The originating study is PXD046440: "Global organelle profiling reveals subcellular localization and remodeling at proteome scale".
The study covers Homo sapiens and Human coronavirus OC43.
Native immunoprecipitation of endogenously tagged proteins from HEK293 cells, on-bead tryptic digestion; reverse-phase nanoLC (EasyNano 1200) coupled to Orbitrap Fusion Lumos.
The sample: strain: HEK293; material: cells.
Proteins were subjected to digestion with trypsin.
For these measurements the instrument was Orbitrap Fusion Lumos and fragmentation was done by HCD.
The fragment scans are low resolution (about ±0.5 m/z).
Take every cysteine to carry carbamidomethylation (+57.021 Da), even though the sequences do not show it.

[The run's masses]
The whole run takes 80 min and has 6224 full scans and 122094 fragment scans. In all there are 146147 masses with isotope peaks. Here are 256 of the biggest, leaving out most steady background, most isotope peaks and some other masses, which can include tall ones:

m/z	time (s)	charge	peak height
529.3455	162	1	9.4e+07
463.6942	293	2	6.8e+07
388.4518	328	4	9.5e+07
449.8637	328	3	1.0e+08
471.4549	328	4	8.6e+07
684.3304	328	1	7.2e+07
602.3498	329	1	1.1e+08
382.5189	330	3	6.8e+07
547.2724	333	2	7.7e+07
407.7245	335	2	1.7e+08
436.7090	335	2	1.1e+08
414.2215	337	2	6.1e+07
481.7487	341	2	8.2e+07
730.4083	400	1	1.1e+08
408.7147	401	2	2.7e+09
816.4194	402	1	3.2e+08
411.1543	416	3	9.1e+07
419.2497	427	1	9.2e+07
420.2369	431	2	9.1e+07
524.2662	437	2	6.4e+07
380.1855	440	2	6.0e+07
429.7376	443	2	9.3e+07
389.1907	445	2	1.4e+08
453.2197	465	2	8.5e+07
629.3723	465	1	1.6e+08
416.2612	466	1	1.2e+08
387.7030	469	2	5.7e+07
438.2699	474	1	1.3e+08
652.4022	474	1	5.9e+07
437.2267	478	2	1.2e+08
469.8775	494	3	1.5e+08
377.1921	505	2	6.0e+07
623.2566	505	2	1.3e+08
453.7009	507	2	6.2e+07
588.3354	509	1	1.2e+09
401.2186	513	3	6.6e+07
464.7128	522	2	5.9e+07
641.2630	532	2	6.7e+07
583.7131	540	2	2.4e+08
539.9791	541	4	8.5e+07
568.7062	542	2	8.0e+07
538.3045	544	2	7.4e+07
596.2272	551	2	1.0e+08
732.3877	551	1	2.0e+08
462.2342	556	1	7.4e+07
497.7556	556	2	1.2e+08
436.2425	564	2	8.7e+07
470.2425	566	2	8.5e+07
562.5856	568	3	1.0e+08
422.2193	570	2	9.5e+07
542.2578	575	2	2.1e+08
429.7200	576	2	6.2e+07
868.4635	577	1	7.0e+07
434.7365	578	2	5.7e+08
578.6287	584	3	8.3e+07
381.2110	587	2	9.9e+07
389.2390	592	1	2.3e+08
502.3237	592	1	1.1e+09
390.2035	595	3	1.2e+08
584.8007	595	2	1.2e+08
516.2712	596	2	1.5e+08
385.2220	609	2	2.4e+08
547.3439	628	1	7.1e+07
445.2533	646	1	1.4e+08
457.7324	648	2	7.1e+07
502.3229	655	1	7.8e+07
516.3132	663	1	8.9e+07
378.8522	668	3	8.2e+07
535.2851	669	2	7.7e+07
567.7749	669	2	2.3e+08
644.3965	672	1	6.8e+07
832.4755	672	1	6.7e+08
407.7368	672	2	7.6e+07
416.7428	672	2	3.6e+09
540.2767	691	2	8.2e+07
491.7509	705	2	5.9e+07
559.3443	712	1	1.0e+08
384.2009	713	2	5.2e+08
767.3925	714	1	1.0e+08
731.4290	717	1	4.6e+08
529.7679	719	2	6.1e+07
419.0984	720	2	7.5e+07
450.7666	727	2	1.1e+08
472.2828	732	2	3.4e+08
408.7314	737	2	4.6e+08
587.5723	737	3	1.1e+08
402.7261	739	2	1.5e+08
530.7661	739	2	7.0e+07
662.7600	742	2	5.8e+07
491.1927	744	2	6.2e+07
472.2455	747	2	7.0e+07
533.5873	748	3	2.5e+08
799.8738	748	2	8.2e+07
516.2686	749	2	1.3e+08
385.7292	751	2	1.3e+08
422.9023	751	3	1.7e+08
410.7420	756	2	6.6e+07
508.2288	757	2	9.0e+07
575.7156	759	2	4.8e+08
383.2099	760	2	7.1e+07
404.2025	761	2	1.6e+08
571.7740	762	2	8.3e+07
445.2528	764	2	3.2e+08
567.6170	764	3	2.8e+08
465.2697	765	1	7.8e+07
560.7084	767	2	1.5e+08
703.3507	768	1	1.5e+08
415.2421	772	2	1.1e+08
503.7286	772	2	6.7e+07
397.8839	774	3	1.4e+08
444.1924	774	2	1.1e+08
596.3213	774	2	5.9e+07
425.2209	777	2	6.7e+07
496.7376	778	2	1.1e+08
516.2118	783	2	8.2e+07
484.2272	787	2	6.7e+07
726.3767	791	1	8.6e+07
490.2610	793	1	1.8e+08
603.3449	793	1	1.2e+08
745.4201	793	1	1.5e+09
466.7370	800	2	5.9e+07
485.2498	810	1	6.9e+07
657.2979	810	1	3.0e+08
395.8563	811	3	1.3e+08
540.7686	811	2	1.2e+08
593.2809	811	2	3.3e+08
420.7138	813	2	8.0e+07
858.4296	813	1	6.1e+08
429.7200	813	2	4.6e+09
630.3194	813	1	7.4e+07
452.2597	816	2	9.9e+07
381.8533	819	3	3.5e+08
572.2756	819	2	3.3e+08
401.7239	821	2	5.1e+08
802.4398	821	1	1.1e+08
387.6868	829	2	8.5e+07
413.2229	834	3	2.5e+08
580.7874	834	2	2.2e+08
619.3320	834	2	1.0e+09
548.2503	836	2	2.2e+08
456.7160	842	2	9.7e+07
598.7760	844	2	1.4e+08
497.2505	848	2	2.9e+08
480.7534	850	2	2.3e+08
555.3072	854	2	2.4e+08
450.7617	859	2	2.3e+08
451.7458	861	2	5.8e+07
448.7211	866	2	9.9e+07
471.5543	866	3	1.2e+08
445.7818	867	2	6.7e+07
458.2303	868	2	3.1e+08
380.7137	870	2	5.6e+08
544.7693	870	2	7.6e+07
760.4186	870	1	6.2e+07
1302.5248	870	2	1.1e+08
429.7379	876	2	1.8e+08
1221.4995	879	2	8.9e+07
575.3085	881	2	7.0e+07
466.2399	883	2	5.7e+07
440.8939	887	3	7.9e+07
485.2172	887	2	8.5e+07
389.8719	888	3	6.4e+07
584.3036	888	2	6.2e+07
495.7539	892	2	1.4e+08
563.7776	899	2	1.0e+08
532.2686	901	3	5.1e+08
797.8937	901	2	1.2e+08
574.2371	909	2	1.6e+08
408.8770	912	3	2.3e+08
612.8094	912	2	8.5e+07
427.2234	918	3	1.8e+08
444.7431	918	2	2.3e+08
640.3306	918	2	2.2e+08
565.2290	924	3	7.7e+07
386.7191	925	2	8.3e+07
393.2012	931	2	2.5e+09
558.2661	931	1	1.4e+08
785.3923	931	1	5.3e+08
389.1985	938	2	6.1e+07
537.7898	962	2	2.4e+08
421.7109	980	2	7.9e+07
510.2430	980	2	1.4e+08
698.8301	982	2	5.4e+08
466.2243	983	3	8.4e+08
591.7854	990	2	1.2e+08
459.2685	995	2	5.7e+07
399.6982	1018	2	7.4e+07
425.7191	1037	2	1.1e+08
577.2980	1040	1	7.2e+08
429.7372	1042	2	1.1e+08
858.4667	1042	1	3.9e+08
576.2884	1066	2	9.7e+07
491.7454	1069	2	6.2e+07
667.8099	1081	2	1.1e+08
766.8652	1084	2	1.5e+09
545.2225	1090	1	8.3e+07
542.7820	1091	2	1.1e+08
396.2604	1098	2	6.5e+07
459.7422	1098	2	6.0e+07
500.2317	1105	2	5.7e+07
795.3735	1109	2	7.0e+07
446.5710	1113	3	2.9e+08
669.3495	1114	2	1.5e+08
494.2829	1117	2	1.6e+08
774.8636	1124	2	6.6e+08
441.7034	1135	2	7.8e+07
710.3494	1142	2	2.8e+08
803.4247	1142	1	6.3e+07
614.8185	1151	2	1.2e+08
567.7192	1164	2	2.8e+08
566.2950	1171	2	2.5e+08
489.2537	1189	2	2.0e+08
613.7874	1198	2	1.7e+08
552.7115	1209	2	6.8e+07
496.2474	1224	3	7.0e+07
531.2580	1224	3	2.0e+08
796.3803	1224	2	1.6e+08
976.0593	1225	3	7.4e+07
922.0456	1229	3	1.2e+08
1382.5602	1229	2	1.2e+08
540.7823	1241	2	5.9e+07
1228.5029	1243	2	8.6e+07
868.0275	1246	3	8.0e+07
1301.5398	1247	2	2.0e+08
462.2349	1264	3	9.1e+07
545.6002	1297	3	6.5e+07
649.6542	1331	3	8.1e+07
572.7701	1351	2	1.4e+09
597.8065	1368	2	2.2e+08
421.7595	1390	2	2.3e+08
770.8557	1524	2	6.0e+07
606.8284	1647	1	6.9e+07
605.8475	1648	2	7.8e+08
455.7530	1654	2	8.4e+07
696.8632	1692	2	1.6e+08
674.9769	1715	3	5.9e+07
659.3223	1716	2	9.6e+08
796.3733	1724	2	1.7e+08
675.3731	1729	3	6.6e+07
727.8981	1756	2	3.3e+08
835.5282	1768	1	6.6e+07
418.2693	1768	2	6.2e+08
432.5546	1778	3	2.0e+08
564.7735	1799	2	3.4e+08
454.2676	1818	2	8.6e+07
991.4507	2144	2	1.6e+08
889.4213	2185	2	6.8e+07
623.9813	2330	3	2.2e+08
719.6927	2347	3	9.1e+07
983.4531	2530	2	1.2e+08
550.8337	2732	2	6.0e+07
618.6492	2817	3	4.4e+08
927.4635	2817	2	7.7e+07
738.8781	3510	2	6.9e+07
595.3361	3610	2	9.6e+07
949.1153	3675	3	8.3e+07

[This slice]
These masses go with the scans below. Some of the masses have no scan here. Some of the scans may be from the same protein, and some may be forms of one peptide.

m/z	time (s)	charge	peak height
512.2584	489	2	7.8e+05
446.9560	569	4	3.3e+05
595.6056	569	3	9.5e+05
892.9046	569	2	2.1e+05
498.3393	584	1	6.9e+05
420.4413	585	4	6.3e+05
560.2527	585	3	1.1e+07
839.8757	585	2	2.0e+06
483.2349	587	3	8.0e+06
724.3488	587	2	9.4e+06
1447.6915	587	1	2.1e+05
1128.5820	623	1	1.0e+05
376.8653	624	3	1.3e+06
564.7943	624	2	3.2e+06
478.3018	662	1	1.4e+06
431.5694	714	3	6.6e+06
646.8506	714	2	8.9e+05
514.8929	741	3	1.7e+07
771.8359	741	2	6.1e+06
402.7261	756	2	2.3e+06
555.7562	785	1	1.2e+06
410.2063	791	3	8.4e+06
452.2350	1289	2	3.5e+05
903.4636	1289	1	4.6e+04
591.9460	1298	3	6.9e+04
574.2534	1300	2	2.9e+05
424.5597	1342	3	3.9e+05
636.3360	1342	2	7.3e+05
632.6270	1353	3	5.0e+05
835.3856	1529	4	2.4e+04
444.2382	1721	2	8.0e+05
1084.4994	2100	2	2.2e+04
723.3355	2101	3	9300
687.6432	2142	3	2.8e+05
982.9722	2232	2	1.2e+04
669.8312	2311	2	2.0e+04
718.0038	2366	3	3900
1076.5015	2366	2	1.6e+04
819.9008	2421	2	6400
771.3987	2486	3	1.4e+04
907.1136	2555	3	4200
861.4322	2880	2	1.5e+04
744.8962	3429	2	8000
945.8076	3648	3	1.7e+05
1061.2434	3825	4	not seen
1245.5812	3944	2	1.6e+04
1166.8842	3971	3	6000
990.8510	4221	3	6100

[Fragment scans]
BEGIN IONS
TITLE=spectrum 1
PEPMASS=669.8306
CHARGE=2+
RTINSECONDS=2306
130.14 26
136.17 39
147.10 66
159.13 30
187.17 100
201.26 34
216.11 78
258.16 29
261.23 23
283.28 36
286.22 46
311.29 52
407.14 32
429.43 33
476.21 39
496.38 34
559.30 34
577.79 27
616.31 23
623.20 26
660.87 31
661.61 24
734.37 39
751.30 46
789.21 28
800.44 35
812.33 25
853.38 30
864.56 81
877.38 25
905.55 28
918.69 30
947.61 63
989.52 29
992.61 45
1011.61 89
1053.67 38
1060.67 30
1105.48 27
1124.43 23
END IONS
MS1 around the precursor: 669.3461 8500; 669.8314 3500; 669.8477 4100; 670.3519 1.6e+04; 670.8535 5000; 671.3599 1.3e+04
Peptide call: GEVAEEFGIIM[+15.9949]K
Assignment confidence: 98%
Protein: Ubiquitin carboxyl-terminal hydrolase 8 (USP8, P40818)
Interpreted peaks: b2 = 187.17; y1 = 147.10; b3 = 286.22; y9 = 1053.67; y5-H2O = 559.30; y3 = 407.14; precursor-H2O 2+ = 660.87; y7 = 853.38; a2 = 159.13; a3 = 258.16; y1-NH3 = 130.14

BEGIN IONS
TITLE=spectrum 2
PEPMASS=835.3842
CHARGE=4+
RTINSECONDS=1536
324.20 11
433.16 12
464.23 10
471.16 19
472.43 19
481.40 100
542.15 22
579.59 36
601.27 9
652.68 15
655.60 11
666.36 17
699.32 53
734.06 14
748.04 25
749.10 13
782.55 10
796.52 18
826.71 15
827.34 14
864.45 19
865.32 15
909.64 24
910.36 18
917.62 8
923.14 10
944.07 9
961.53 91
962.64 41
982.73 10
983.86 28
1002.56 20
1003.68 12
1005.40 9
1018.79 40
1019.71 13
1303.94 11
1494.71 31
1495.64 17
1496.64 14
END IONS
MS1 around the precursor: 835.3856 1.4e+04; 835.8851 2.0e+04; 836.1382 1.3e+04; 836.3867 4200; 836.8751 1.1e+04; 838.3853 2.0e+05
Peptide call: YYHSPTNTVHMYPPEM[+15.9949]APSSAPPSTPPTHK
Assignment confidence: 90%
Protein: Ubiquitin carboxyl-terminal hydrolase 8 (USP8, P40818)
Interpreted peaks: y9 2+ = 481.40; y9 = 961.53; y9 iso1 = 962.64; b17 2+ = 1018.79; y5 = 579.59; b12 = 1494.71; b12 2+ = 748.04; b15 2+ = 909.64; y8 = 864.45; b13 2+ = 796.52; b12 iso1 = 1495.64; b11 2+ = 666.36; y13 2+ = 652.68; y13 = 1303.94; b3 = 464.23; y18 2+ = 923.14

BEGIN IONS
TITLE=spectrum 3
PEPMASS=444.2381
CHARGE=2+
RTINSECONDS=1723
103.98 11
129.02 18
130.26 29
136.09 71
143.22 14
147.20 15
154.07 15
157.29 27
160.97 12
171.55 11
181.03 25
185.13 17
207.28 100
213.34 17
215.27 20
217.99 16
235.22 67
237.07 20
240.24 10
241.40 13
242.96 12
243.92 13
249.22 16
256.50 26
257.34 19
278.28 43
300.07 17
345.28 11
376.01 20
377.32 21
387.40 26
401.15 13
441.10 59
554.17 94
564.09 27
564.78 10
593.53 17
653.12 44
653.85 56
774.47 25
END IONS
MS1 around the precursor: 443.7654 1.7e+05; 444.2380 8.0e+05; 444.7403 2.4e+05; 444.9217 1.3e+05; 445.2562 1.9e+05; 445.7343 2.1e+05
Peptide call: AYVLYMK
Assignment confidence: 99%
Protein: Ubiquitin carboxyl-terminal hydrolase 8 (USP8, P40818)
Interpreted peaks: a2 = 207.28; y4 = 554.17; Imm-Y = 136.09; b2 = 235.22; y3 = 441.10; y5 = 653.12; y2 = 278.28; y1-H2O = 129.02; y1 = 147.20; Imm-M = 103.98

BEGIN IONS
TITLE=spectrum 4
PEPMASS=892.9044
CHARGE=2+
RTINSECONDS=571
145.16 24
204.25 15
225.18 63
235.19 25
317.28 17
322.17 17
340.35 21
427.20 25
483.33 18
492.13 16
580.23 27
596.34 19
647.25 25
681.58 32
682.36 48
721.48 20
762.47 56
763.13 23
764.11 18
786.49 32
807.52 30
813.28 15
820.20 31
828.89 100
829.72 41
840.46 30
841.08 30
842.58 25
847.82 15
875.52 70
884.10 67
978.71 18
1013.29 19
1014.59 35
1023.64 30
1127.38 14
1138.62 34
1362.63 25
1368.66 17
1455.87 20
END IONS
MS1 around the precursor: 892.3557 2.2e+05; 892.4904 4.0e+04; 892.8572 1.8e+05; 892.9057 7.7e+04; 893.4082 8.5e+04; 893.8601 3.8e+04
Peptide call: TGTFREDTDDTERNK
Assignment confidence: 99%
Protein: Ubiquitin carboxyl-terminal hydrolase 8 (USP8, P40818)
Interpreted peaks: precursor-H2O 2+ = 884.10; y6 = 762.47; b10 = 1138.62; b14 2+ = 820.20; b7 = 807.52; b9 = 1023.64; y14 2+ = 842.58; b13 2+ = 763.13; y8 = 978.71; b12 = 1368.66

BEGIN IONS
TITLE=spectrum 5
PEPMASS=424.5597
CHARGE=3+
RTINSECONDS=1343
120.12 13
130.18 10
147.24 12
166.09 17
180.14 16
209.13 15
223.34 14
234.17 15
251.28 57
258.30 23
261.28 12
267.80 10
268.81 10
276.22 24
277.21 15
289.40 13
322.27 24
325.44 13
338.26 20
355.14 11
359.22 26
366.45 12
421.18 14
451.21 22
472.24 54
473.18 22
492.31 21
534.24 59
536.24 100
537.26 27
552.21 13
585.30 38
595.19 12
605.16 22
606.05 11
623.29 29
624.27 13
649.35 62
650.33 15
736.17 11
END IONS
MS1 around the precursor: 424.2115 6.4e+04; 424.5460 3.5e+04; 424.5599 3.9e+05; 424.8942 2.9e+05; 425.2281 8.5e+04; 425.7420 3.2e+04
Peptide call: IHAETALLM[+15.9949]EK
Assignment confidence: 99%
Protein: Ubiquitin carboxyl-terminal hydrolase 8 (USP8, P40818)
Interpreted peaks: y4 = 536.24; y5 = 649.35; b5-H2O = 534.24; b2 = 251.28; b6 = 623.29; y4 iso1 = 537.26; b3 = 322.27; y2 = 276.22; b4 = 451.21; y5 iso1 = 650.33; b6 iso1 = 624.27; b5 = 552.21; y5 2+ = 325.44; y1 = 147.24; b5-H2O 2+ = 267.80

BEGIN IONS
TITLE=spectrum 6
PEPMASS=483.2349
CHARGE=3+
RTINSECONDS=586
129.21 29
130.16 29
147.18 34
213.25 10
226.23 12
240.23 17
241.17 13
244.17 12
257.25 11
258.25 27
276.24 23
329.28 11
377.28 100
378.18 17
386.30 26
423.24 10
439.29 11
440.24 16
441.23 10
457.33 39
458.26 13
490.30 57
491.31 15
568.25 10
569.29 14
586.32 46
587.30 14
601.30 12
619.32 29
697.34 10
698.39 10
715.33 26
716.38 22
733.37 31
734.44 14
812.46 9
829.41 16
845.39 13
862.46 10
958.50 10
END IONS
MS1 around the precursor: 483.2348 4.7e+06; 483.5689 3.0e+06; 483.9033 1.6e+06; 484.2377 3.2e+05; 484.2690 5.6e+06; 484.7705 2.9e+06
Peptide call: KQEAEENEITEK
Assignment confidence: 99%
Protein: Ubiquitin carboxyl-terminal hydrolase 8 (USP8, P40818)
Interpreted peaks: y3 = 377.28; y4 = 490.30; b5 = 586.32; b4 = 457.33; y1 = 147.18; y6 = 733.37; y1-NH3 = 130.16; y5 = 619.32; b2 2+ or y1-H2O = 129.21; y2-H2O = 258.25; b3 = 386.30; b6 = 715.33; y2 = 276.24; y3 iso1 = 378.18; b2-NH3 = 240.23; b4-NH3 = 440.24; b7 = 829.41; y4 iso1 = 491.31; b5 iso1 = 587.30; b5-NH3 = 569.29; y6 iso1 = 734.44; b4 iso1 = 458.26; y7-NH3 = 845.39; b4-H2O = 439.29; b2 = 257.25; b8 = 958.50; y7 = 862.46; b6-H2O = 697.34; b5-H2O = 568.25

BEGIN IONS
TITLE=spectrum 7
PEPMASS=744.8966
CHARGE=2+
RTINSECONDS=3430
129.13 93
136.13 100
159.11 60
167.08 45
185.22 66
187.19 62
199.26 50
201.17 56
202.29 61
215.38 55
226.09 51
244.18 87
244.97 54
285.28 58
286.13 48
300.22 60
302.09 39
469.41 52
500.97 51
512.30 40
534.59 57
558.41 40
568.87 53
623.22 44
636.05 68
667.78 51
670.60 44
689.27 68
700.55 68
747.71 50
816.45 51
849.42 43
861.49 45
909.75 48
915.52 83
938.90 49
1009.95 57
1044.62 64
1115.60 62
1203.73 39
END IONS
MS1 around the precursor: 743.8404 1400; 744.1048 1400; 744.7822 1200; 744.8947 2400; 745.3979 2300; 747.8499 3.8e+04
Peptide call: NSTAAEVIESLINK
Assignment confidence: 90%
Protein: Unconventional myosin-IXa (MYO9A, B2RTY4)
Interpreted peaks: y1-H2O = 129.13; y8 = 915.52; y9 = 1044.62; y10 or b11 = 1115.60; b2 = 202.29; y4-H2O = 469.41; y7 = 816.45; y10 2+ = 558.41

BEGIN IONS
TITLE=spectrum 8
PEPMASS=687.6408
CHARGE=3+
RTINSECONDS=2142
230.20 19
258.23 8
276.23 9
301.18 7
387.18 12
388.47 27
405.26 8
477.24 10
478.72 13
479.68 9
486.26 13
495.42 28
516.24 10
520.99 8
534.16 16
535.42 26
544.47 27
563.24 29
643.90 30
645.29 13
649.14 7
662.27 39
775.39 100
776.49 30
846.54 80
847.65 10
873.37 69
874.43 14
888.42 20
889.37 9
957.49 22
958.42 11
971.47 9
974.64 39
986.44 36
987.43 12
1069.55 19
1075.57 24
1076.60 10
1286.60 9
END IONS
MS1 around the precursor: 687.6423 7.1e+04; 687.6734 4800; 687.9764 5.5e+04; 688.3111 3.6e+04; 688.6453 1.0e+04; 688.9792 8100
Peptide call: RSYSS[+79.9663]PDITQAIQEEEK
Assignment confidence: 75%
Runners-up: RSYS[+79.9663]SPDITQAIQEEEK - 15%; RS[+79.9663]YSSPDITQAIQEEEK - 10%
These differ only in where the modification sits.
Protein: Ubiquitin carboxyl-terminal hydrolase 8 (USP8, P40818)
Interpreted peaks for the first candidate: y6 = 775.39; y7 = 846.54; b7 = 873.37; y5 = 662.27; y8 = 974.64; b8 = 986.44; y6 iso1 = 776.49; b5-H3PO4 = 563.24; b9-H3PO4 2+ = 495.42; b9 2+ = 544.47; y6 2+ or b7-H3PO4 2+ = 388.47; b9-H2O 2+ = 535.42; y9 = 1075.57; y8-NH3 = 957.49; b8-H3PO4 = 888.42; y4 = 534.16; b7 iso1 = 874.43; y5-NH3 = 645.29; y3-H2O = 387.18; b8 iso1 = 987.43; y8-NH3 iso1 = 958.42; y4-H2O = 516.24; y9 iso1 = 1076.60; y7 iso1 = 847.65; b4-NH3 = 477.24; b8-H3PO4 iso1 = 889.37; y2 = 276.23; b11 = 1286.60; y2-H2O = 258.23; y3 = 405.26

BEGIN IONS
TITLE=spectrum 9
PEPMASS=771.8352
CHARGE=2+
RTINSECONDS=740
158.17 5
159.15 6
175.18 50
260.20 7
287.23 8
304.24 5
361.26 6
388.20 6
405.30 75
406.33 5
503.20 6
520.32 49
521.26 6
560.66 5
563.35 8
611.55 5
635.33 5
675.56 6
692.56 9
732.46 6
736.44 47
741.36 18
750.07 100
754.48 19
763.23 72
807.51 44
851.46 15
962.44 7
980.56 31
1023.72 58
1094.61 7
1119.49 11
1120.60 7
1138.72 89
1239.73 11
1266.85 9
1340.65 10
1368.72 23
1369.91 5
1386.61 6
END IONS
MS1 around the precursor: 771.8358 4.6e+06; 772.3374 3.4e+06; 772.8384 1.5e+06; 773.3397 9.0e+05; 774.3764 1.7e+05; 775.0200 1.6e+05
Relative to scan 4, this peptide measures about 242.14 Da lighter. Recurring here: that scan's b7, b9, b10 and b12. Shifted by that mass: scan 4's y6 to 520.32 (y4 here), y8 to 736.44 (y6 here).
Peptide call: TGTFREDTDDTER
Assignment confidence: 99%
Protein: Ubiquitin carboxyl-terminal hydrolase 8 (USP8, P40818)
Interpreted peaks: b10 = 1138.72; y3 = 405.30; precursor-H2O 2+ = 763.23; b9 = 1023.72; y1 = 175.18; y4 = 520.32; y6 = 736.44; b7 = 807.51; y8 = 980.56; b12 = 1368.72; y7 = 851.46; y9-NH3 = 1119.49; b11 = 1239.73; a12 = 1340.65; y10-NH3 = 1266.85; b6 = 692.56; y2-NH3 = 287.23; b5 = 563.35; b3 = 260.20; y8-H2O = 962.44; y4 iso1 = 521.26; b2 = 159.15; y4-NH3 = 503.20; b6-NH3 = 675.56; y3-NH3 = 388.20; b12 iso1 = 1369.91; y5 = 635.33; y3 iso1 = 406.33; y2 = 304.24; y1-NH3 = 158.17

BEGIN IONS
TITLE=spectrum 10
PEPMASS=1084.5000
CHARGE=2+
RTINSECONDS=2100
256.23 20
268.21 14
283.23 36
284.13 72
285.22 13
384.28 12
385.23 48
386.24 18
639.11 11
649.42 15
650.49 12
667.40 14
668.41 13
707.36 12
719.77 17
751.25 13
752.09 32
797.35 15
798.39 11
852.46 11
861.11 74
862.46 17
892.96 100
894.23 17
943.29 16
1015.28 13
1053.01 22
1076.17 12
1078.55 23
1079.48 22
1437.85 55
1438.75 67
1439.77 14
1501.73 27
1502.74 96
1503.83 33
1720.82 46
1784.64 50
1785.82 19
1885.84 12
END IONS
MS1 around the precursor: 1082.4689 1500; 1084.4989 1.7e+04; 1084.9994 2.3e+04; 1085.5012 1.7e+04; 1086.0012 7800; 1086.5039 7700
Peptide call: PWTPGQPGGLVGCPGSGGSPM[+15.9949]R
Assignment confidence: 90%
Protein: Insulin receptor substrate 2 (IRS2, Q9Y4H2)
Interpreted peaks: b2 = 284.13; b3 = 385.23; y16 = 1501.73; y11 = 1078.55; a2 = 256.23; b3 iso1 = 386.24; y20 2+ = 943.29; b6-H2O = 649.42; b6 = 667.40; y16 2+ = 751.25; y7 = 707.36

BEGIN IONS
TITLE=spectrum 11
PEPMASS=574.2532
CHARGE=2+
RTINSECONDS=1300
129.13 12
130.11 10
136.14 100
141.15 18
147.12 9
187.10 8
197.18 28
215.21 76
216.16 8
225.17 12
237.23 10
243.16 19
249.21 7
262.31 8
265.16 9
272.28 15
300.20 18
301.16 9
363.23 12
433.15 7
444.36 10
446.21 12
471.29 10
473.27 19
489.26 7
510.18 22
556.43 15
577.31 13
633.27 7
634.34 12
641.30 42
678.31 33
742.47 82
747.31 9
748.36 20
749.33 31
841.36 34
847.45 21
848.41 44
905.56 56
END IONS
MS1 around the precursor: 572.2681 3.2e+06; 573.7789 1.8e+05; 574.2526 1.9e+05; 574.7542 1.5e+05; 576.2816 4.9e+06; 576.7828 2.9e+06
Peptide call: ELYTMM[+15.9949]TDK
Assignment confidence: 95%
Protein: Ubiquitin carboxyl-terminal hydrolase 8 (USP8, P40818)
Interpreted peaks: Imm-Y = 136.14; y6 = 742.47; a2 = 215.21; y7 = 905.56; y5 = 641.30; y4 = 510.18; b2 = 243.16; y3 = 363.23; b2-H2O = 225.17; y1-H2O = 129.13; y7-H2O 2+ = 444.36; y1 = 147.12; y2 = 262.31; b4-H2O = 489.26

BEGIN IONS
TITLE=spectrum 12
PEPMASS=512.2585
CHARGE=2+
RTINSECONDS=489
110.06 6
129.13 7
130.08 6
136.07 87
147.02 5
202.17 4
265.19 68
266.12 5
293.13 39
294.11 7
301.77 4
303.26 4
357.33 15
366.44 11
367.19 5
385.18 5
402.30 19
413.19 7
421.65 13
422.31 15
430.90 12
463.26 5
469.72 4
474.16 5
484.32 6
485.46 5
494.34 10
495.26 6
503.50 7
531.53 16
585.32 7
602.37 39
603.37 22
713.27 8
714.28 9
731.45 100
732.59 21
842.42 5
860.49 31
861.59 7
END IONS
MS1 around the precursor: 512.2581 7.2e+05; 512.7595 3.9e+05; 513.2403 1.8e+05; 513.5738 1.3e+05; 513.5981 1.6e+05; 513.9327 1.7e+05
Peptide call: YEEAEVRK
Assignment confidence: 99%
Protein: Ubiquitin carboxyl-terminal hydrolase 8 (USP8, P40818)
Interpreted peaks: y6 = 731.45; a2 = 265.19; b2 = 293.13; y5 = 602.37; y7 = 860.49; y6 iso1 = 732.59; y3 = 402.30; y4 = 531.53; b3 = 422.31; y6-H2O 2+ = 357.33; y7 2+ = 430.90; y6 2+ = 366.44; y5-NH3 = 585.32; precursor-H2O 2+ = 503.50; y7 iso1 = 861.59; y1-H2O = 129.13; y7-H2O = 842.42; y1 = 147.02; y2 = 303.26; y5 2+ = 301.77

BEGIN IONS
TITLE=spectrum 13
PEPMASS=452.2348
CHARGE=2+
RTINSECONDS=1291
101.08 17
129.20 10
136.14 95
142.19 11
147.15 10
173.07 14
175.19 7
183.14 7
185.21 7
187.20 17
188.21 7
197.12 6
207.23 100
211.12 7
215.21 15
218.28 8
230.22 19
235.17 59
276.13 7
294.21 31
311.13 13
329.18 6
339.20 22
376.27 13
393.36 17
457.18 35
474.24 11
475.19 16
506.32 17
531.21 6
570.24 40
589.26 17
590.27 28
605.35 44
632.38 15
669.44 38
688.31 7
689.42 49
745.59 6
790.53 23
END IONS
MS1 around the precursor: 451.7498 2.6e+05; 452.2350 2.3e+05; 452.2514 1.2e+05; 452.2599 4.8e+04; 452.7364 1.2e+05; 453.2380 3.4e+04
Relative to scan 3, this peptide measures about 15.99 Da heavier. The peaks in common include scan 3's b2 and y1. Shifted by that mass: that scan's y2 to 294.21, y3 to 457.18, y4 to 570.24, y5 to 669.44.
Peptide call: AYVLYM[+15.9949]K
Assignment confidence: 99%
Protein: Ubiquitin carboxyl-terminal hydrolase 8 (USP8, P40818)
Interpreted peaks: a2 = 207.23; Imm-Y = 136.14; b2 = 235.17; y4 = 570.24; y5 = 669.44; y3 = 457.18; y2 = 294.21; y1-H2O = 129.20; y1 = 147.15; y2-H2O = 276.13

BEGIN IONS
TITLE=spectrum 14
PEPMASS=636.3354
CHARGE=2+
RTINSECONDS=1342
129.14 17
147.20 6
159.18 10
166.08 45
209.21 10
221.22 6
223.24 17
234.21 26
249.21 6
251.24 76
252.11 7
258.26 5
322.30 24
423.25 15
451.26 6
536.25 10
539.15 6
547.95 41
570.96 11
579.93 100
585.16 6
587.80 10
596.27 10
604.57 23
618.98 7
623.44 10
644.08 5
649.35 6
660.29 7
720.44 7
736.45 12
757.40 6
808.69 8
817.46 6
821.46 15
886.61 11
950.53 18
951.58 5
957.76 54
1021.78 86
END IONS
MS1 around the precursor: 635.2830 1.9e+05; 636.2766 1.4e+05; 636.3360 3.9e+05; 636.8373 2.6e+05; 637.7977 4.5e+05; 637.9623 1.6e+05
Same neutral mass as scan 5, in a different charge state and at about the same time. The peaks in common include scan 5's b2, b3, b4, b6, y1, y4 and y5.
Peptide call: IHAETALLM[+15.9949]EK
Assignment confidence: 99%
Protein: Ubiquitin carboxyl-terminal hydrolase 8 (USP8, P40818)
Interpreted peaks: y10 2+ = 579.93; y9 = 1021.78; b2 = 251.24; b2-NH3 = 234.21; b3 = 322.30; y8 = 950.53; y1-H2O = 129.14; a2 = 223.24; y7 = 821.46; y3 = 423.25; b7 = 736.45; y10-H2O 2+ = 570.96; b6 = 623.44; y4 = 536.25; y6 = 720.44; y5 = 649.35; y1 = 147.20; b4 = 451.26; y8 iso1 = 951.58; y2-H2O = 258.26

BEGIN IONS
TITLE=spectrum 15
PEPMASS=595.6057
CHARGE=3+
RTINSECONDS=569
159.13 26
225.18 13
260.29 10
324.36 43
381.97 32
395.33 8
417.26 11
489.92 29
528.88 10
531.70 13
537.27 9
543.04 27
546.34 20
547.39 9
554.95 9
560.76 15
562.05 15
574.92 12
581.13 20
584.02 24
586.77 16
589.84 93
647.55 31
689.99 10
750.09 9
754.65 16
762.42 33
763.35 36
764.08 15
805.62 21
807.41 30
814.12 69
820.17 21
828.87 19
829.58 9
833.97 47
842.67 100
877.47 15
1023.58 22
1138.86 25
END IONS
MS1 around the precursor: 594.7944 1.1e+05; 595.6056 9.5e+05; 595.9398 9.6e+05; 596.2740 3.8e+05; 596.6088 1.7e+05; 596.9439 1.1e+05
The same neutral mass as scan 4, in a different charge state and at about the same time. Recurring here: that scan's b7, b9, b14 2+, y6 and y14 2+.
Peptide call: TGTFREDTDDTERNK
Assignment confidence: 99%
Protein: Ubiquitin carboxyl-terminal hydrolase 8 (USP8, P40818)
Interpreted peaks: y14 2+ = 842.67; precursor-H2O 3+ = 589.84; y13 2+ = 814.12; y5 2+ = 324.36; y6 = 762.42; y6 2+ = 381.97; y5 = 647.55; b7 = 807.41; y8 2+ = 489.92; y13 3+ = 543.04; b2 = 159.13; b9 = 1023.58; b14 2+ = 820.17; y4 = 546.34; y14 3+ = 562.05; y7 = 877.47; b10-H2O 2+ = 560.76; y3 = 417.26; b3 = 260.29; y11 2+ = 689.99; b7-H2O 2+ = 395.33

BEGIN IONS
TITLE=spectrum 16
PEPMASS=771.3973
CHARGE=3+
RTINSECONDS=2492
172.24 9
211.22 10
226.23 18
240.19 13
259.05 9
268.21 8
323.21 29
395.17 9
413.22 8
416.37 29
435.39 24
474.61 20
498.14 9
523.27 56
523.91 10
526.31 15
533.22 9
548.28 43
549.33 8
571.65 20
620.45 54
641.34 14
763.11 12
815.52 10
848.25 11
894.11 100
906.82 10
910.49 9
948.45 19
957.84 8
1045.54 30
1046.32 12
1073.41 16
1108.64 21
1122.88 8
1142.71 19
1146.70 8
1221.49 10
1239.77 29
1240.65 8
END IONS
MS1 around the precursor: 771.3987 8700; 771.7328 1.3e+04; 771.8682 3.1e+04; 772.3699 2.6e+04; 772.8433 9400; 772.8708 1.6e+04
Peptide call: EEPGLPPQPQPPPPPLPQPGDK
Assignment confidence: 90%
Protein: Insulin receptor substrate 2 (IRS2, Q9Y4H2)
Interpreted peaks: y17 2+ = 894.11; y10 2+ = 523.27; y12 2+ = 620.45; y10 = 1045.54; y4 = 416.37; y12 = 1239.77; y11 2+ = 571.65; y11 = 1142.71; y9 = 948.45; b10 = 1073.41; b5 = 526.31; y6 = 641.34; b8 = 848.25; b2 = 259.05; b4-H2O = 395.17; y12 iso1 = 1240.65; b4 = 413.22

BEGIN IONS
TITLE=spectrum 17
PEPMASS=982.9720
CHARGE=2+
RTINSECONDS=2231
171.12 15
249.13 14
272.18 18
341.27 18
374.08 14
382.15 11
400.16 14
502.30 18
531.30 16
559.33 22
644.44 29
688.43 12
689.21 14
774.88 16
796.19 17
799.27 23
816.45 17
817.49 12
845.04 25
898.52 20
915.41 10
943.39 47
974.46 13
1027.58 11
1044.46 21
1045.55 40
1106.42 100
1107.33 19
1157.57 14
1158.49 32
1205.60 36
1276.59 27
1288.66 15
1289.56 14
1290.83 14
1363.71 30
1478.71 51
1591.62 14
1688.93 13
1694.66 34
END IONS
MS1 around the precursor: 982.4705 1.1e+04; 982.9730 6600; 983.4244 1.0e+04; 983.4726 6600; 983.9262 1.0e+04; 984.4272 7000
Peptide call: FEPSSQMIEVQEGQNLK with an M+1 precursor
Assignment confidence: 40%
Runners-up: FEPSSQ[+0.9840]MIEVQEGQNLK - 35%; something else - 25%
Protein: BOS complex subunit NOMO1 (NOMO1, Q15155) (or a close relative), if the peptide is right
Interpreted peaks for the first candidate: b11 = 1276.59; y5 = 559.33; y9 = 1044.46; y8-NH3 = 898.52; y4 = 502.30; y7 = 816.45; y14 2+ = 796.19; y11 = 1288.66; y11 iso1 = 1289.56; a2 = 249.13; y10 = 1157.57; b3 = 374.08; y6 = 688.43; y7 iso1 = 817.49; y9-NH3 = 1027.58; y8 = 915.41

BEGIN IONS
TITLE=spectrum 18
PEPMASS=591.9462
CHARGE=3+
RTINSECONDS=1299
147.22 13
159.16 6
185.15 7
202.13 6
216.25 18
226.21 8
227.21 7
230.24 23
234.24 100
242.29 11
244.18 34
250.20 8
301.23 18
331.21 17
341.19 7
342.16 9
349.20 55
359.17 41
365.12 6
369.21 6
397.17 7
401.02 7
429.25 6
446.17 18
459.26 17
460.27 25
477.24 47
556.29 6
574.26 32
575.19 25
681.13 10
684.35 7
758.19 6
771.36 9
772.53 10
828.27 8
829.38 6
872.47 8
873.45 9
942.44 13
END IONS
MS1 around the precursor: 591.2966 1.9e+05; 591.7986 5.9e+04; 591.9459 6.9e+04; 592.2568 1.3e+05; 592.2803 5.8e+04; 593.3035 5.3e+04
Peptide call: DNALSASNETSSAEHLK
Assignment confidence: 90%
Protein: Unconventional myosin-IXa (MYO9A, B2RTY4)
Interpreted peaks: b2 = 230.24; b3 = 301.23; y1 = 147.22; y2-H2O = 242.29; y13 2+ = 681.13; y7 = 771.36; y8 = 872.47; y6 = 684.35; a2 = 202.13; b15 2+ = 758.19

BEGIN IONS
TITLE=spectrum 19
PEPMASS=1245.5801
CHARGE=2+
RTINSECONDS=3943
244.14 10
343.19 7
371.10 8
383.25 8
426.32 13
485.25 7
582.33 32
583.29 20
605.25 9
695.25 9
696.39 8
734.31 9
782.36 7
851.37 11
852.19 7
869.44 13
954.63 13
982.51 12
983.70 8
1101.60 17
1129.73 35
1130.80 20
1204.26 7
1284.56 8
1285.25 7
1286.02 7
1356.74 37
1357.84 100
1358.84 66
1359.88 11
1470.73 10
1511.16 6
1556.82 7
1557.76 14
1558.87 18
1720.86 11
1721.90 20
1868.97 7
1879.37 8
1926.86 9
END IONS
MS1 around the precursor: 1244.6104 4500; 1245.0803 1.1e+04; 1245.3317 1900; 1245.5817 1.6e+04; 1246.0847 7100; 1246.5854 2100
Peptide call: unidentified

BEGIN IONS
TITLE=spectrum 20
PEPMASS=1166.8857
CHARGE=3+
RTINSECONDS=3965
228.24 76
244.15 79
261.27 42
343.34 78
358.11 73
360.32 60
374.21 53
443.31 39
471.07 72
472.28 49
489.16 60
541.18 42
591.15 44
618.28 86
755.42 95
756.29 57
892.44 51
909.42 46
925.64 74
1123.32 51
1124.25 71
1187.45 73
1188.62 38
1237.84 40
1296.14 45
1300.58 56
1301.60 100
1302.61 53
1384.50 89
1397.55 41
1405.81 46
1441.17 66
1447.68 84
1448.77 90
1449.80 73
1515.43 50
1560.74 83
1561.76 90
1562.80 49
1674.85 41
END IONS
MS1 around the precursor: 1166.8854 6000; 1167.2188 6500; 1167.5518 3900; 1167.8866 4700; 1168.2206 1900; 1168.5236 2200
Peptide call: INDQFAGYSQQDSQELLLFLM[+15.9949]DGLHEDLNK with an M+1 precursor
Assignment confidence: 35%
Runners-up: INDQFAGYSQQ[+0.9840]DSQELLLFLM[+15.9949]DGLHEDLNK - 25%; INDQFAGYSQ[+0.9840]QDSQELLLFLM[+15.9949]DGLHEDLNK - 20%; INDQFAGYSQQDSQ[+0.9840]ELLLFLM[+15.9949]DGLHEDLNK - 10%
Deamidation and a 13C precursor both add about 1 Da.
Protein: Ubiquitin carboxyl-terminal hydrolase 8 (USP8, P40818)
Interpreted peaks for the first candidate: y6 = 755.42; y12 iso1 = 1448.77; y13 iso1 = 1561.76; y5 or b5 = 618.28; y12 = 1447.68; y13 = 1560.74; b2 = 228.24; y8 = 925.64; y10 = 1187.45; b4 = 471.07; y25 2+ or b25 2+ = 1441.17; y4 = 489.16; y6 iso1 = 756.29; y11 = 1300.58; y3 = 374.21; b8 = 909.42; y2 = 261.27; y10 iso1 = 1188.62

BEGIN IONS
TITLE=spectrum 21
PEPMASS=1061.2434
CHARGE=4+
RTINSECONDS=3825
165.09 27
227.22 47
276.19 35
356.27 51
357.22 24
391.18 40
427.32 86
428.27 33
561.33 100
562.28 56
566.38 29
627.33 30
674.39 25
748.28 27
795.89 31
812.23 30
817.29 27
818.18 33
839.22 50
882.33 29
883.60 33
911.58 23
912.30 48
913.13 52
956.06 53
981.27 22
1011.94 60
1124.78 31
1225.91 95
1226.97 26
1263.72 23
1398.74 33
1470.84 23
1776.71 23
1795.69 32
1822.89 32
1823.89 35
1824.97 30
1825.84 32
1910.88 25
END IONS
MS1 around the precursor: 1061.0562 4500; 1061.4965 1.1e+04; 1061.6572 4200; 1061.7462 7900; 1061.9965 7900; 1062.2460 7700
Peptide call: M[+15.9949]QDYQDSCILHSLSVPEEAISPGVTASWIEAHLPDDSK
Assignment confidence: 90%
Protein: Ubiquitin carboxyl-terminal hydrolase 8 (USP8, P40818)
Interpreted peaks: y5 = 561.33; y19 2+ = 1011.94; y17 2+ = 912.30; b3 = 391.18; b2 = 276.19; y17 iso1 = 1823.89; y17 = 1822.89; y10 = 1124.78; y8 = 882.33; y23 3+ = 817.29; b12 2+ = 748.28; y6 = 674.39; b32-NH3 2+ or b15-NH3 = 1776.71

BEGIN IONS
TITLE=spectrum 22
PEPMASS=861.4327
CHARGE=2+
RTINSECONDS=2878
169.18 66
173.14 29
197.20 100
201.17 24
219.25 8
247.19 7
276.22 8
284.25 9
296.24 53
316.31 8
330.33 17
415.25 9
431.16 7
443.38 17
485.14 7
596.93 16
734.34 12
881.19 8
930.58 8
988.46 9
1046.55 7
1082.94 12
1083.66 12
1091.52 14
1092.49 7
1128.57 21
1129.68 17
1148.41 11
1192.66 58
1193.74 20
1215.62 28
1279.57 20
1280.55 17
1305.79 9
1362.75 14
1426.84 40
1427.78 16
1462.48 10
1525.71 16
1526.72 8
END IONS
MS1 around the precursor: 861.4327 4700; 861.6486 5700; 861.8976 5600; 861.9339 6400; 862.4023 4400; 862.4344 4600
Peptide call: PVVFSPTLM[+15.9949]LTDEEK
Assignment confidence: 99%
Protein: Ubiquitin carboxyl-terminal hydrolase 8 (USP8, P40818)
Interpreted peaks: b2 = 197.20; a2 = 169.18; y10 = 1192.66; b3 = 296.24; y12 = 1426.84; y11 = 1279.57; y10 iso1 = 1193.74; b4 = 443.38; y11 iso1 = 1280.55; y12 iso1 = 1427.78; y13 = 1525.71; y10 2+ = 596.93; y6 = 734.34; b10-H2O = 1083.66; a4 = 415.25; b9 = 988.46; y13 iso1 = 1526.72; y7 = 881.19; y2 = 276.22

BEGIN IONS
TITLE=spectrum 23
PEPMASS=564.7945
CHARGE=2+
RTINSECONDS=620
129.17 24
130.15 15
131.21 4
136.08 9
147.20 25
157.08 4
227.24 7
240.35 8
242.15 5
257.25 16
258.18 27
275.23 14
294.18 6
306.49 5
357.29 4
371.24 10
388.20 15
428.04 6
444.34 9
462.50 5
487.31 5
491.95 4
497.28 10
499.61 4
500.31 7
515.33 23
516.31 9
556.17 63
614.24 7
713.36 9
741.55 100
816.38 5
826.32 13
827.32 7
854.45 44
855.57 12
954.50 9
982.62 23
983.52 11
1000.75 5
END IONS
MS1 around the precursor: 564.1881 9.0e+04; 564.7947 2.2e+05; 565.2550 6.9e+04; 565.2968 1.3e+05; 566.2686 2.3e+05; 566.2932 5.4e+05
Peptide call: RCPTPEIQK
Assignment confidence: 99%
Protein: Ubiquitin carboxyl-terminal hydrolase 8 (USP8, P40818)
Interpreted peaks: b6 = 741.55; precursor-H2O 2+ = 556.17; b7 = 854.45; y2-NH3 or b4 2+ = 258.18; y1 = 147.20; a1 or y1-H2O = 129.17; b8 = 982.62; b4 = 515.33; y2-H2O = 257.25; y3 = 388.20; y2 = 275.23; b7 iso1 = 855.57; b8 iso1 = 983.52; b4-H2O = 497.28; y3-NH3 or b6 2+ = 371.24; b4 iso1 = 516.31; y8-H2O or a8 = 954.50; a6 = 713.36; y5 = 614.24; y4-NH3 = 500.31; b8 2+ = 491.95

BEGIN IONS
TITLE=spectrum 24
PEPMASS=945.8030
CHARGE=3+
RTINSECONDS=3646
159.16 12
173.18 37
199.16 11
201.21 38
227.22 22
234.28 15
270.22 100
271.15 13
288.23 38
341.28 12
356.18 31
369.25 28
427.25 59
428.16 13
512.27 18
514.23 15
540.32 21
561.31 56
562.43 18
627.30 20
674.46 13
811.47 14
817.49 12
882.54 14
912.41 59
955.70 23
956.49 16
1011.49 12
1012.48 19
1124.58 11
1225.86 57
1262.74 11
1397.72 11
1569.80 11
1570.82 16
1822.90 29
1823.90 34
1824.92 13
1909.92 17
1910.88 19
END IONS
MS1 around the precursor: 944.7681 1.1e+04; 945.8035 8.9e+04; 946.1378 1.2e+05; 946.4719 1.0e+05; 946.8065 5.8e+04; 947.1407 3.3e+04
Compared with scan 21, the neutral mass is about 1406.56 Da lighter. Shared peaks include that scan's y5, y6, y8, y10, y17, y17 2+ and y23 3+.
Peptide call: SLSVPEEAISPGVTASWIEAHLPDDSK
Assignment confidence: 99%
Protein: Ubiquitin carboxyl-terminal hydrolase 8 (USP8, P40818)
Interpreted peaks: b3-H2O = 270.22; y17 2+ = 912.41; y5 = 561.31; b3 = 288.23; b2 = 201.21; a2 = 173.18; y17 iso1 = 1823.90; y17 = 1822.90; b4-H2O = 369.25; y18 2+ = 955.70; y19 2+ = 1012.48; y18 iso1 = 1910.88; y5 iso1 = 562.43; y18 = 1909.92; y2 = 234.28; y8 = 882.54; y7 = 811.47; y6 = 674.46; y23 3+ = 817.49; Imm-W = 159.16; y9 = 1011.49; y14 = 1569.80; y12 = 1397.72; y10 = 1124.58

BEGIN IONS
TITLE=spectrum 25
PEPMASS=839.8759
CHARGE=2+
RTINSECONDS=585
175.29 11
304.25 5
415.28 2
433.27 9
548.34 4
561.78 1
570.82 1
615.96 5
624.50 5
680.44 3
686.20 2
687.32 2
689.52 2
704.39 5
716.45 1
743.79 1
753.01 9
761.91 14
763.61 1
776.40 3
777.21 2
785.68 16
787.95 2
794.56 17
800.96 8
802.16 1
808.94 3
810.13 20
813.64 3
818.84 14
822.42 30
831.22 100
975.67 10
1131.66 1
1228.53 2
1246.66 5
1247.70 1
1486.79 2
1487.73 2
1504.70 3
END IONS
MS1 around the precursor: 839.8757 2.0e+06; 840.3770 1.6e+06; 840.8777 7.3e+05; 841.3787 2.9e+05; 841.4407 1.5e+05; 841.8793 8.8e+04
Peptide call: TAEECRLDRDEER
Assignment confidence: 99%
Protein: Ubiquitin carboxyl-terminal hydrolase 8 (USP8, P40818)
Interpreted peaks: precursor-H2O 2+ = 831.22; y1 = 175.29; b8 = 975.67; y3 = 433.27; b12 2+ = 753.01; y5 = 704.39; y2 = 304.25; y9-H2O 2+ = 615.96; b10 = 1246.66; y4 = 548.34; y10-H2O 2+ = 680.44; b12 = 1504.70; y3-H2O = 415.28; b12-NH3 = 1487.73; b12-H2O = 1486.79; b9 = 1131.66; b10 iso1 = 1247.70

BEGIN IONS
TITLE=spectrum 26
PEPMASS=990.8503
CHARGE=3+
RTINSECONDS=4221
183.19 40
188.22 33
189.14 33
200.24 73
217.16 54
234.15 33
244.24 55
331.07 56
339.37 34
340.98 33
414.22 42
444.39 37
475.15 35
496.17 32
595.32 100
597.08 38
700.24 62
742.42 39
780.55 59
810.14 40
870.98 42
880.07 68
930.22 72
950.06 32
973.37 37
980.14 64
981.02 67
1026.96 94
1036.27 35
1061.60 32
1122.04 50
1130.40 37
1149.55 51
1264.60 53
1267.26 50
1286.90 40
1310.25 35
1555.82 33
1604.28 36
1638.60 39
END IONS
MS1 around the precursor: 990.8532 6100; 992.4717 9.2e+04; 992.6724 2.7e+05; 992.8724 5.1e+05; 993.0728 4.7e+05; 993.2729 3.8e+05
Peptide call: SENLDNPIQTVSLGQ[+0.9840]SLFFHFPPLLR
Assignment confidence: 50%
Runners-up: SENLDNPIQ[+0.9840]TVSLGQSLFFHFPPLLR - 15%; SENLDNPIQTVSLGQSLFFHFPPLLR with an M+1 precursor - 15%; SENLDN[+0.9840]PIQTVSLGQSLFFHFPPLLR - 5%; something else - 15%
Protein: BOS complex subunit NOMO1 (NOMO1, Q15155) (or a close relative)
Interpreted peaks for the first candidate: y5 = 595.32; y16 2+ = 930.22; y17 2+ = 981.02; y13 2+ = 780.55; b3 = 331.07; b2 = 217.16; y22 2+ = 1264.60; y20 2+ = 1149.55; y10 = 1286.90; y6 = 742.42; b18 2+ = 973.37; b4 = 444.39; a2 = 189.14

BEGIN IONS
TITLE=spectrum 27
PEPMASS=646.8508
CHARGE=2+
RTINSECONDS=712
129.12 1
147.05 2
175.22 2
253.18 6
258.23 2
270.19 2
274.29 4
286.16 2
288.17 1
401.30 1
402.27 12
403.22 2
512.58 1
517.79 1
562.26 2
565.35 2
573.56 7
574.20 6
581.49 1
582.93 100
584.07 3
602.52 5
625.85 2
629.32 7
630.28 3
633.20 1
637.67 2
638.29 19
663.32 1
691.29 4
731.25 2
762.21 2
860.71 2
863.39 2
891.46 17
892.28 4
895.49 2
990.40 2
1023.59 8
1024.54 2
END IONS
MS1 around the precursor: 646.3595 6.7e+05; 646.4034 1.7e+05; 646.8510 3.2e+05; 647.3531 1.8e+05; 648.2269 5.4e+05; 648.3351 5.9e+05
Compared with scan 12, this peptide measures about 269.18 Da heavier. Recurring here: that scan's y1, y3, y5 and y6. Shifted by that mass: that scan's b2 to 562.26 (b4 here), b3 to 691.29 (b5 here).
Peptide call: LRYEEAEVRK
Assignment confidence: 99%
Protein: Ubiquitin carboxyl-terminal hydrolase 8 (USP8, P40818)
Interpreted peaks: b7 = 891.46; y3 = 402.27; y8 = 1023.59; b2-NH3 = 253.18; y5 = 602.52; b5 = 691.29; b7 iso1 = 892.28; b4 = 562.26; b2 = 270.19; y6 = 731.25; a7 = 863.39; y1 = 147.05; y3 iso1 = 403.22; y8 iso1 = 1024.54

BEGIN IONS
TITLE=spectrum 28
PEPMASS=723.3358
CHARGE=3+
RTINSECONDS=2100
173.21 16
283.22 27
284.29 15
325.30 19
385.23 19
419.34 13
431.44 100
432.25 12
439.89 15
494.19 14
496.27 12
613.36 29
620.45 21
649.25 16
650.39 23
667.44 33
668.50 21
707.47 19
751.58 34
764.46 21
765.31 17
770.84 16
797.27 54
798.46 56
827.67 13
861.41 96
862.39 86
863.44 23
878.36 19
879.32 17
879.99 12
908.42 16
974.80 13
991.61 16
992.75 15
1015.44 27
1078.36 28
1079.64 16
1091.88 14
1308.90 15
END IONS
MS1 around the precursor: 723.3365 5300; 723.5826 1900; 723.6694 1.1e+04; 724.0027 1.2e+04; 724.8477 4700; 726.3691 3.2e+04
The same neutral mass as scan 10, in a different charge state and at about the same time. Recurring here: scan 10's b3, b6, y7, y11 and y16 2+.
Peptide call: PWTPGQPGGLVGCPGSGGSPM[+15.9949]R
Assignment confidence: 99%
Protein: Insulin receptor substrate 2 (IRS2, Q9Y4H2)
Interpreted peaks: y9 2+ = 431.44; y9 = 861.41; y16 2+ = 751.58; b6 = 667.44; y11 = 1078.36; b6-NH3 = 650.39; y6 = 620.45; y8 or b7 = 764.46; y7 = 707.47; b9 = 878.36; b3 = 385.23; b10 = 991.61; b6-H2O = 649.25; b9 2+ = 439.89; y3 = 419.34

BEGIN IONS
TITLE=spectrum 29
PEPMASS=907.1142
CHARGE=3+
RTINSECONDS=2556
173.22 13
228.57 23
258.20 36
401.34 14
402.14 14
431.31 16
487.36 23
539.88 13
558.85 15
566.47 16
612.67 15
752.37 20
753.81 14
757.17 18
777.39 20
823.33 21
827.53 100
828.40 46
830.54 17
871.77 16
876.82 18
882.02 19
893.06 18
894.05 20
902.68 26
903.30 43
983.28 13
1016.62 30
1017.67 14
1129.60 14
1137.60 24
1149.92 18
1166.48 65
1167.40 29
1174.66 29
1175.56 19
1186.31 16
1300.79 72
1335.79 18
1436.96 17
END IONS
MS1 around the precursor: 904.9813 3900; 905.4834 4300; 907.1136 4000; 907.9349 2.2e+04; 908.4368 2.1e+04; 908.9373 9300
Peptide call: SGLLGQMNNPSTNGVNGHLPGDALAAGR with an M+1 precursor
Assignment confidence: 50%
Runners-up: something else - 50%
Protein: Mediator of RNA polymerase II transcription subunit 4 (MED4, Q9NPJ6), if the peptide is right
Interpreted peaks: y9 = 827.53; y9 iso1 = 828.40; b3 = 258.20; y21 2+ = 1016.62; y24 2+ = 1174.66; y19 2+ = 902.68; y5 = 487.36; b8 2+ = 401.34

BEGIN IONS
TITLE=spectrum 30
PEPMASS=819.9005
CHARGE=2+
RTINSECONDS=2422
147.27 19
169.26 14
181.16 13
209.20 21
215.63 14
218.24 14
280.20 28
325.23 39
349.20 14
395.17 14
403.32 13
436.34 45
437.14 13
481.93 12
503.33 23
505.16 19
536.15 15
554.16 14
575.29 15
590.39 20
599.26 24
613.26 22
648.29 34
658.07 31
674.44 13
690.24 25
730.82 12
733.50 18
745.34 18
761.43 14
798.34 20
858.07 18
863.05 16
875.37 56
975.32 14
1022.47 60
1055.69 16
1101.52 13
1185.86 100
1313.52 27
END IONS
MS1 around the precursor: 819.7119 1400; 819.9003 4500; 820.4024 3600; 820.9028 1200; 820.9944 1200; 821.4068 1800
Peptide call: EPVQYFNSVEEVAK
Assignment confidence: 99%
Protein: GRB2-associated and regulator of MAPK protein 1 (GAREM1, Q9H706)
Interpreted peaks: y10 = 1185.86; y9 = 1022.47; y8 = 875.37; b4-H2O = 436.34; y11-H2O 2+ = 648.29; y11 = 1313.52; b5-H2O = 599.26; b2-H2O = 209.20; y1 = 147.27; y5 = 575.29; y2 = 218.24; y7 = 761.43; y6 = 674.44

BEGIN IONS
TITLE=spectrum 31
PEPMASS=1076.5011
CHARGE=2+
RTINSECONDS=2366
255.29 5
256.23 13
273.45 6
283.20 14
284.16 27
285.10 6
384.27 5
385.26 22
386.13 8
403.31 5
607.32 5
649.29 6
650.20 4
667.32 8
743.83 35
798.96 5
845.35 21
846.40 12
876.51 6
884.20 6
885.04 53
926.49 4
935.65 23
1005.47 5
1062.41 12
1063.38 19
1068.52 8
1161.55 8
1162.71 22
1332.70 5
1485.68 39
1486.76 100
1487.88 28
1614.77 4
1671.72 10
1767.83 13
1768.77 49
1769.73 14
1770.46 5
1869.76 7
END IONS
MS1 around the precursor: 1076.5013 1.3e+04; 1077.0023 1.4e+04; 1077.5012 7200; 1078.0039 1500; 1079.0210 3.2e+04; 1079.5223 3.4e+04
Compared with scan 10, the neutral mass is about 16.00 Da lighter. Shared peaks include scan 10's b2, b3 and b6. Moved by the same mass: that scan's y11 to 1062.41, y16 to 1485.68.
Peptide call: PWTPGQPGGLVGCPGSGGSPMR
Assignment confidence: 90%
Protein: Insulin receptor substrate 2 (IRS2, Q9Y4H2)
Interpreted peaks: y16 = 1485.68; y16 2+ = 743.83; b2 = 284.16; b3 = 385.26; y9 = 845.35; a2 = 256.23; y19 = 1767.83; y9 iso1 = 846.40; y11 = 1062.41; b6 = 667.32; y12 = 1161.55; b6-H2O = 649.29; y3 = 403.31; y10 = 1005.47

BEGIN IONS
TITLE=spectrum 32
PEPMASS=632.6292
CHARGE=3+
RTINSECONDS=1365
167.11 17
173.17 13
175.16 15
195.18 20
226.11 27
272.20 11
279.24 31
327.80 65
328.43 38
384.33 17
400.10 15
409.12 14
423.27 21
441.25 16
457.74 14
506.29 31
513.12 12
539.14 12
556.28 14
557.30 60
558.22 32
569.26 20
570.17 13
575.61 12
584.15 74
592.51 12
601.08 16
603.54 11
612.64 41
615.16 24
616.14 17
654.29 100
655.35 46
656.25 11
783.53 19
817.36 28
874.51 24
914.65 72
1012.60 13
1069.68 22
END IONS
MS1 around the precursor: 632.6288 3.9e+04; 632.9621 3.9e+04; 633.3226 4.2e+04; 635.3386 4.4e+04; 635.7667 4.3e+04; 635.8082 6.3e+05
Peptide call: SSEGGVGVGPGGGDEPPTSPR
Assignment confidence: 90%
Protein: Insulin receptor substrate 2 (IRS2, Q9Y4H2)
Interpreted peaks: y6 = 654.29; y12 2+ = 584.15; y6 2+ = 327.80; y5 or b14 2+ = 557.30; y6 iso1 = 655.35; y13 2+ = 612.64; y5 2+ = 279.24; y11 = 1069.68; y7 = 783.53; b5-H2O = 400.10; y1 or b2 = 175.16; b7-H2O = 556.28; y10 = 1012.60; y2 = 272.20; y13-H2O 2+ = 603.54

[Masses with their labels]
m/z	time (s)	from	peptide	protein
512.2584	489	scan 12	YEEAEVRK	USP8
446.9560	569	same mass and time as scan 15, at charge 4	TGTFREDTDDTERNK	USP8
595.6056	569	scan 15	TGTFREDTDDTERNK	USP8
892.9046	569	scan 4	TGTFREDTDDTERNK	USP8
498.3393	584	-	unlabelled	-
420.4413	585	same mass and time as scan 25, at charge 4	TAEECRLDRDEER	USP8
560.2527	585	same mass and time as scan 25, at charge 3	TAEECRLDRDEER	USP8
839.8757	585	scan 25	TAEECRLDRDEER	USP8
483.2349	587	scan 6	KQEAEENEITEK	USP8
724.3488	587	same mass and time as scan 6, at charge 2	KQEAEENEITEK	USP8
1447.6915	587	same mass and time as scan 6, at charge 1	KQEAEENEITEK	USP8
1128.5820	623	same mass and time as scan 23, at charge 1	RCPTPEIQK	USP8
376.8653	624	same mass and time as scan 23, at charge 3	RCPTPEIQK	USP8
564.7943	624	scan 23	RCPTPEIQK	USP8
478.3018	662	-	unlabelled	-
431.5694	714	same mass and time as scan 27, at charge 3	LRYEEAEVRK	USP8
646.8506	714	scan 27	LRYEEAEVRK	USP8
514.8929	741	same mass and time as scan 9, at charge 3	TGTFREDTDDTER	USP8
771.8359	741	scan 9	TGTFREDTDDTER	USP8
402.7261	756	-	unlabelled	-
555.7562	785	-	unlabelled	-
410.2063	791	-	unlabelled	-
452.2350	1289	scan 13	AYVLYM[+15.9949]K	USP8
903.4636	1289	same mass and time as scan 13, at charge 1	AYVLYM[+15.9949]K	USP8
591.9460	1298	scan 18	DNALSASNETSSAEHLK	MYO9A
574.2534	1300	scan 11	ELYTMM[+15.9949]TDK	USP8
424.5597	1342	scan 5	IHAETALLM[+15.9949]EK	USP8
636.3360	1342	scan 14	IHAETALLM[+15.9949]EK	USP8
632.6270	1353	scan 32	SSEGGVGVGPGGGDEPPTSPR	IRS2
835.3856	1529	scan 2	YYHSPTNTVHMYPPEM[+15.9949]APSSAPPSTPPTHK	USP8
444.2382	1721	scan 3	AYVLYMK	USP8
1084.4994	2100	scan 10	PWTPGQPGGLVGCPGSGGSPM[+15.9949]R	IRS2
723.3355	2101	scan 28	PWTPGQPGGLVGCPGSGGSPM[+15.9949]R	IRS2
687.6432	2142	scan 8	RSYSS[+79.9663]PDITQAIQEEEK (site uncertain)	USP8
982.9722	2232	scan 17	FEPSSQMIEVQEGQNLK with an M+1 precursor (only a guess)	NOMO1 (or a close relative), if the peptide is right
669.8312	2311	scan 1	GEVAEEFGIIM[+15.9949]K	USP8
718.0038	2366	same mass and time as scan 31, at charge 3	PWTPGQPGGLVGCPGSGGSPMR	IRS2
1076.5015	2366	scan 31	PWTPGQPGGLVGCPGSGGSPMR	IRS2
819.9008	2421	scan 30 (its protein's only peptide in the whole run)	EPVQYFNSVEEVAK	GAREM1 (rests on one peptide)
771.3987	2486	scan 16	EEPGLPPQPQPPPPPLPQPGDK	IRS2
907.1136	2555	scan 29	SGLLGQMNNPSTNGVNGHLPGDALAAGR with an M+1 precursor (uncertain)	MED4, if the peptide is right
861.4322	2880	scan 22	PVVFSPTLM[+15.9949]LTDEEK	USP8
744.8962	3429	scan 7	NSTAAEVIESLINK	MYO9A
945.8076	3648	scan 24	SLSVPEEAISPGVTASWIEAHLPDDSK	USP8
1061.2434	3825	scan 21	M[+15.9949]QDYQDSCILHSLSVPEEAISPGVTASWIEAHLPDDSK	USP8
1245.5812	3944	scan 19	unlabelled	-
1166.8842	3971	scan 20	INDQFAGYSQQDSQELLLFLM[+15.9949]DGLHEDLNK with an M+1 precursor (uncertain)	USP8
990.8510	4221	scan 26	SENLDNPIQTVSLGQ[+0.9840]SLFFHFPPLLR (modification uncertain)	NOMO1 (or a close relative)

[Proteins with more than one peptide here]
- Scans 1, 2, 3, 4, 5, 6, 8, 9, 11, 12, 13, 14, 15, 20, 21, 22, 23, 24, 25 and 27: 17 peptides of Ubiquitin carboxyl-terminal hydrolase 8 (USP8, P40818). These scans cover residues 46-65, 111-120, 187-195, 207-244, 448-462, 465-475, 506-517, 574-582, 616-630, 668-697, 715-731, 824-835 and 857-886 of its 1118 residues.
- Scans 7 and 18: 2 peptides of Unconventional myosin-IXa (MYO9A, B2RTY4). These scans cover residues 39-52 and 1371-1387 of its 2548 residues.
- Scans 10, 16, 28, 31 and 32: 3 peptides of Insulin receptor substrate 2 (IRS2, Q9Y4H2). These scans cover residues 1185-1205, 1219-1240 and 1260-1281 of its 1338 residues.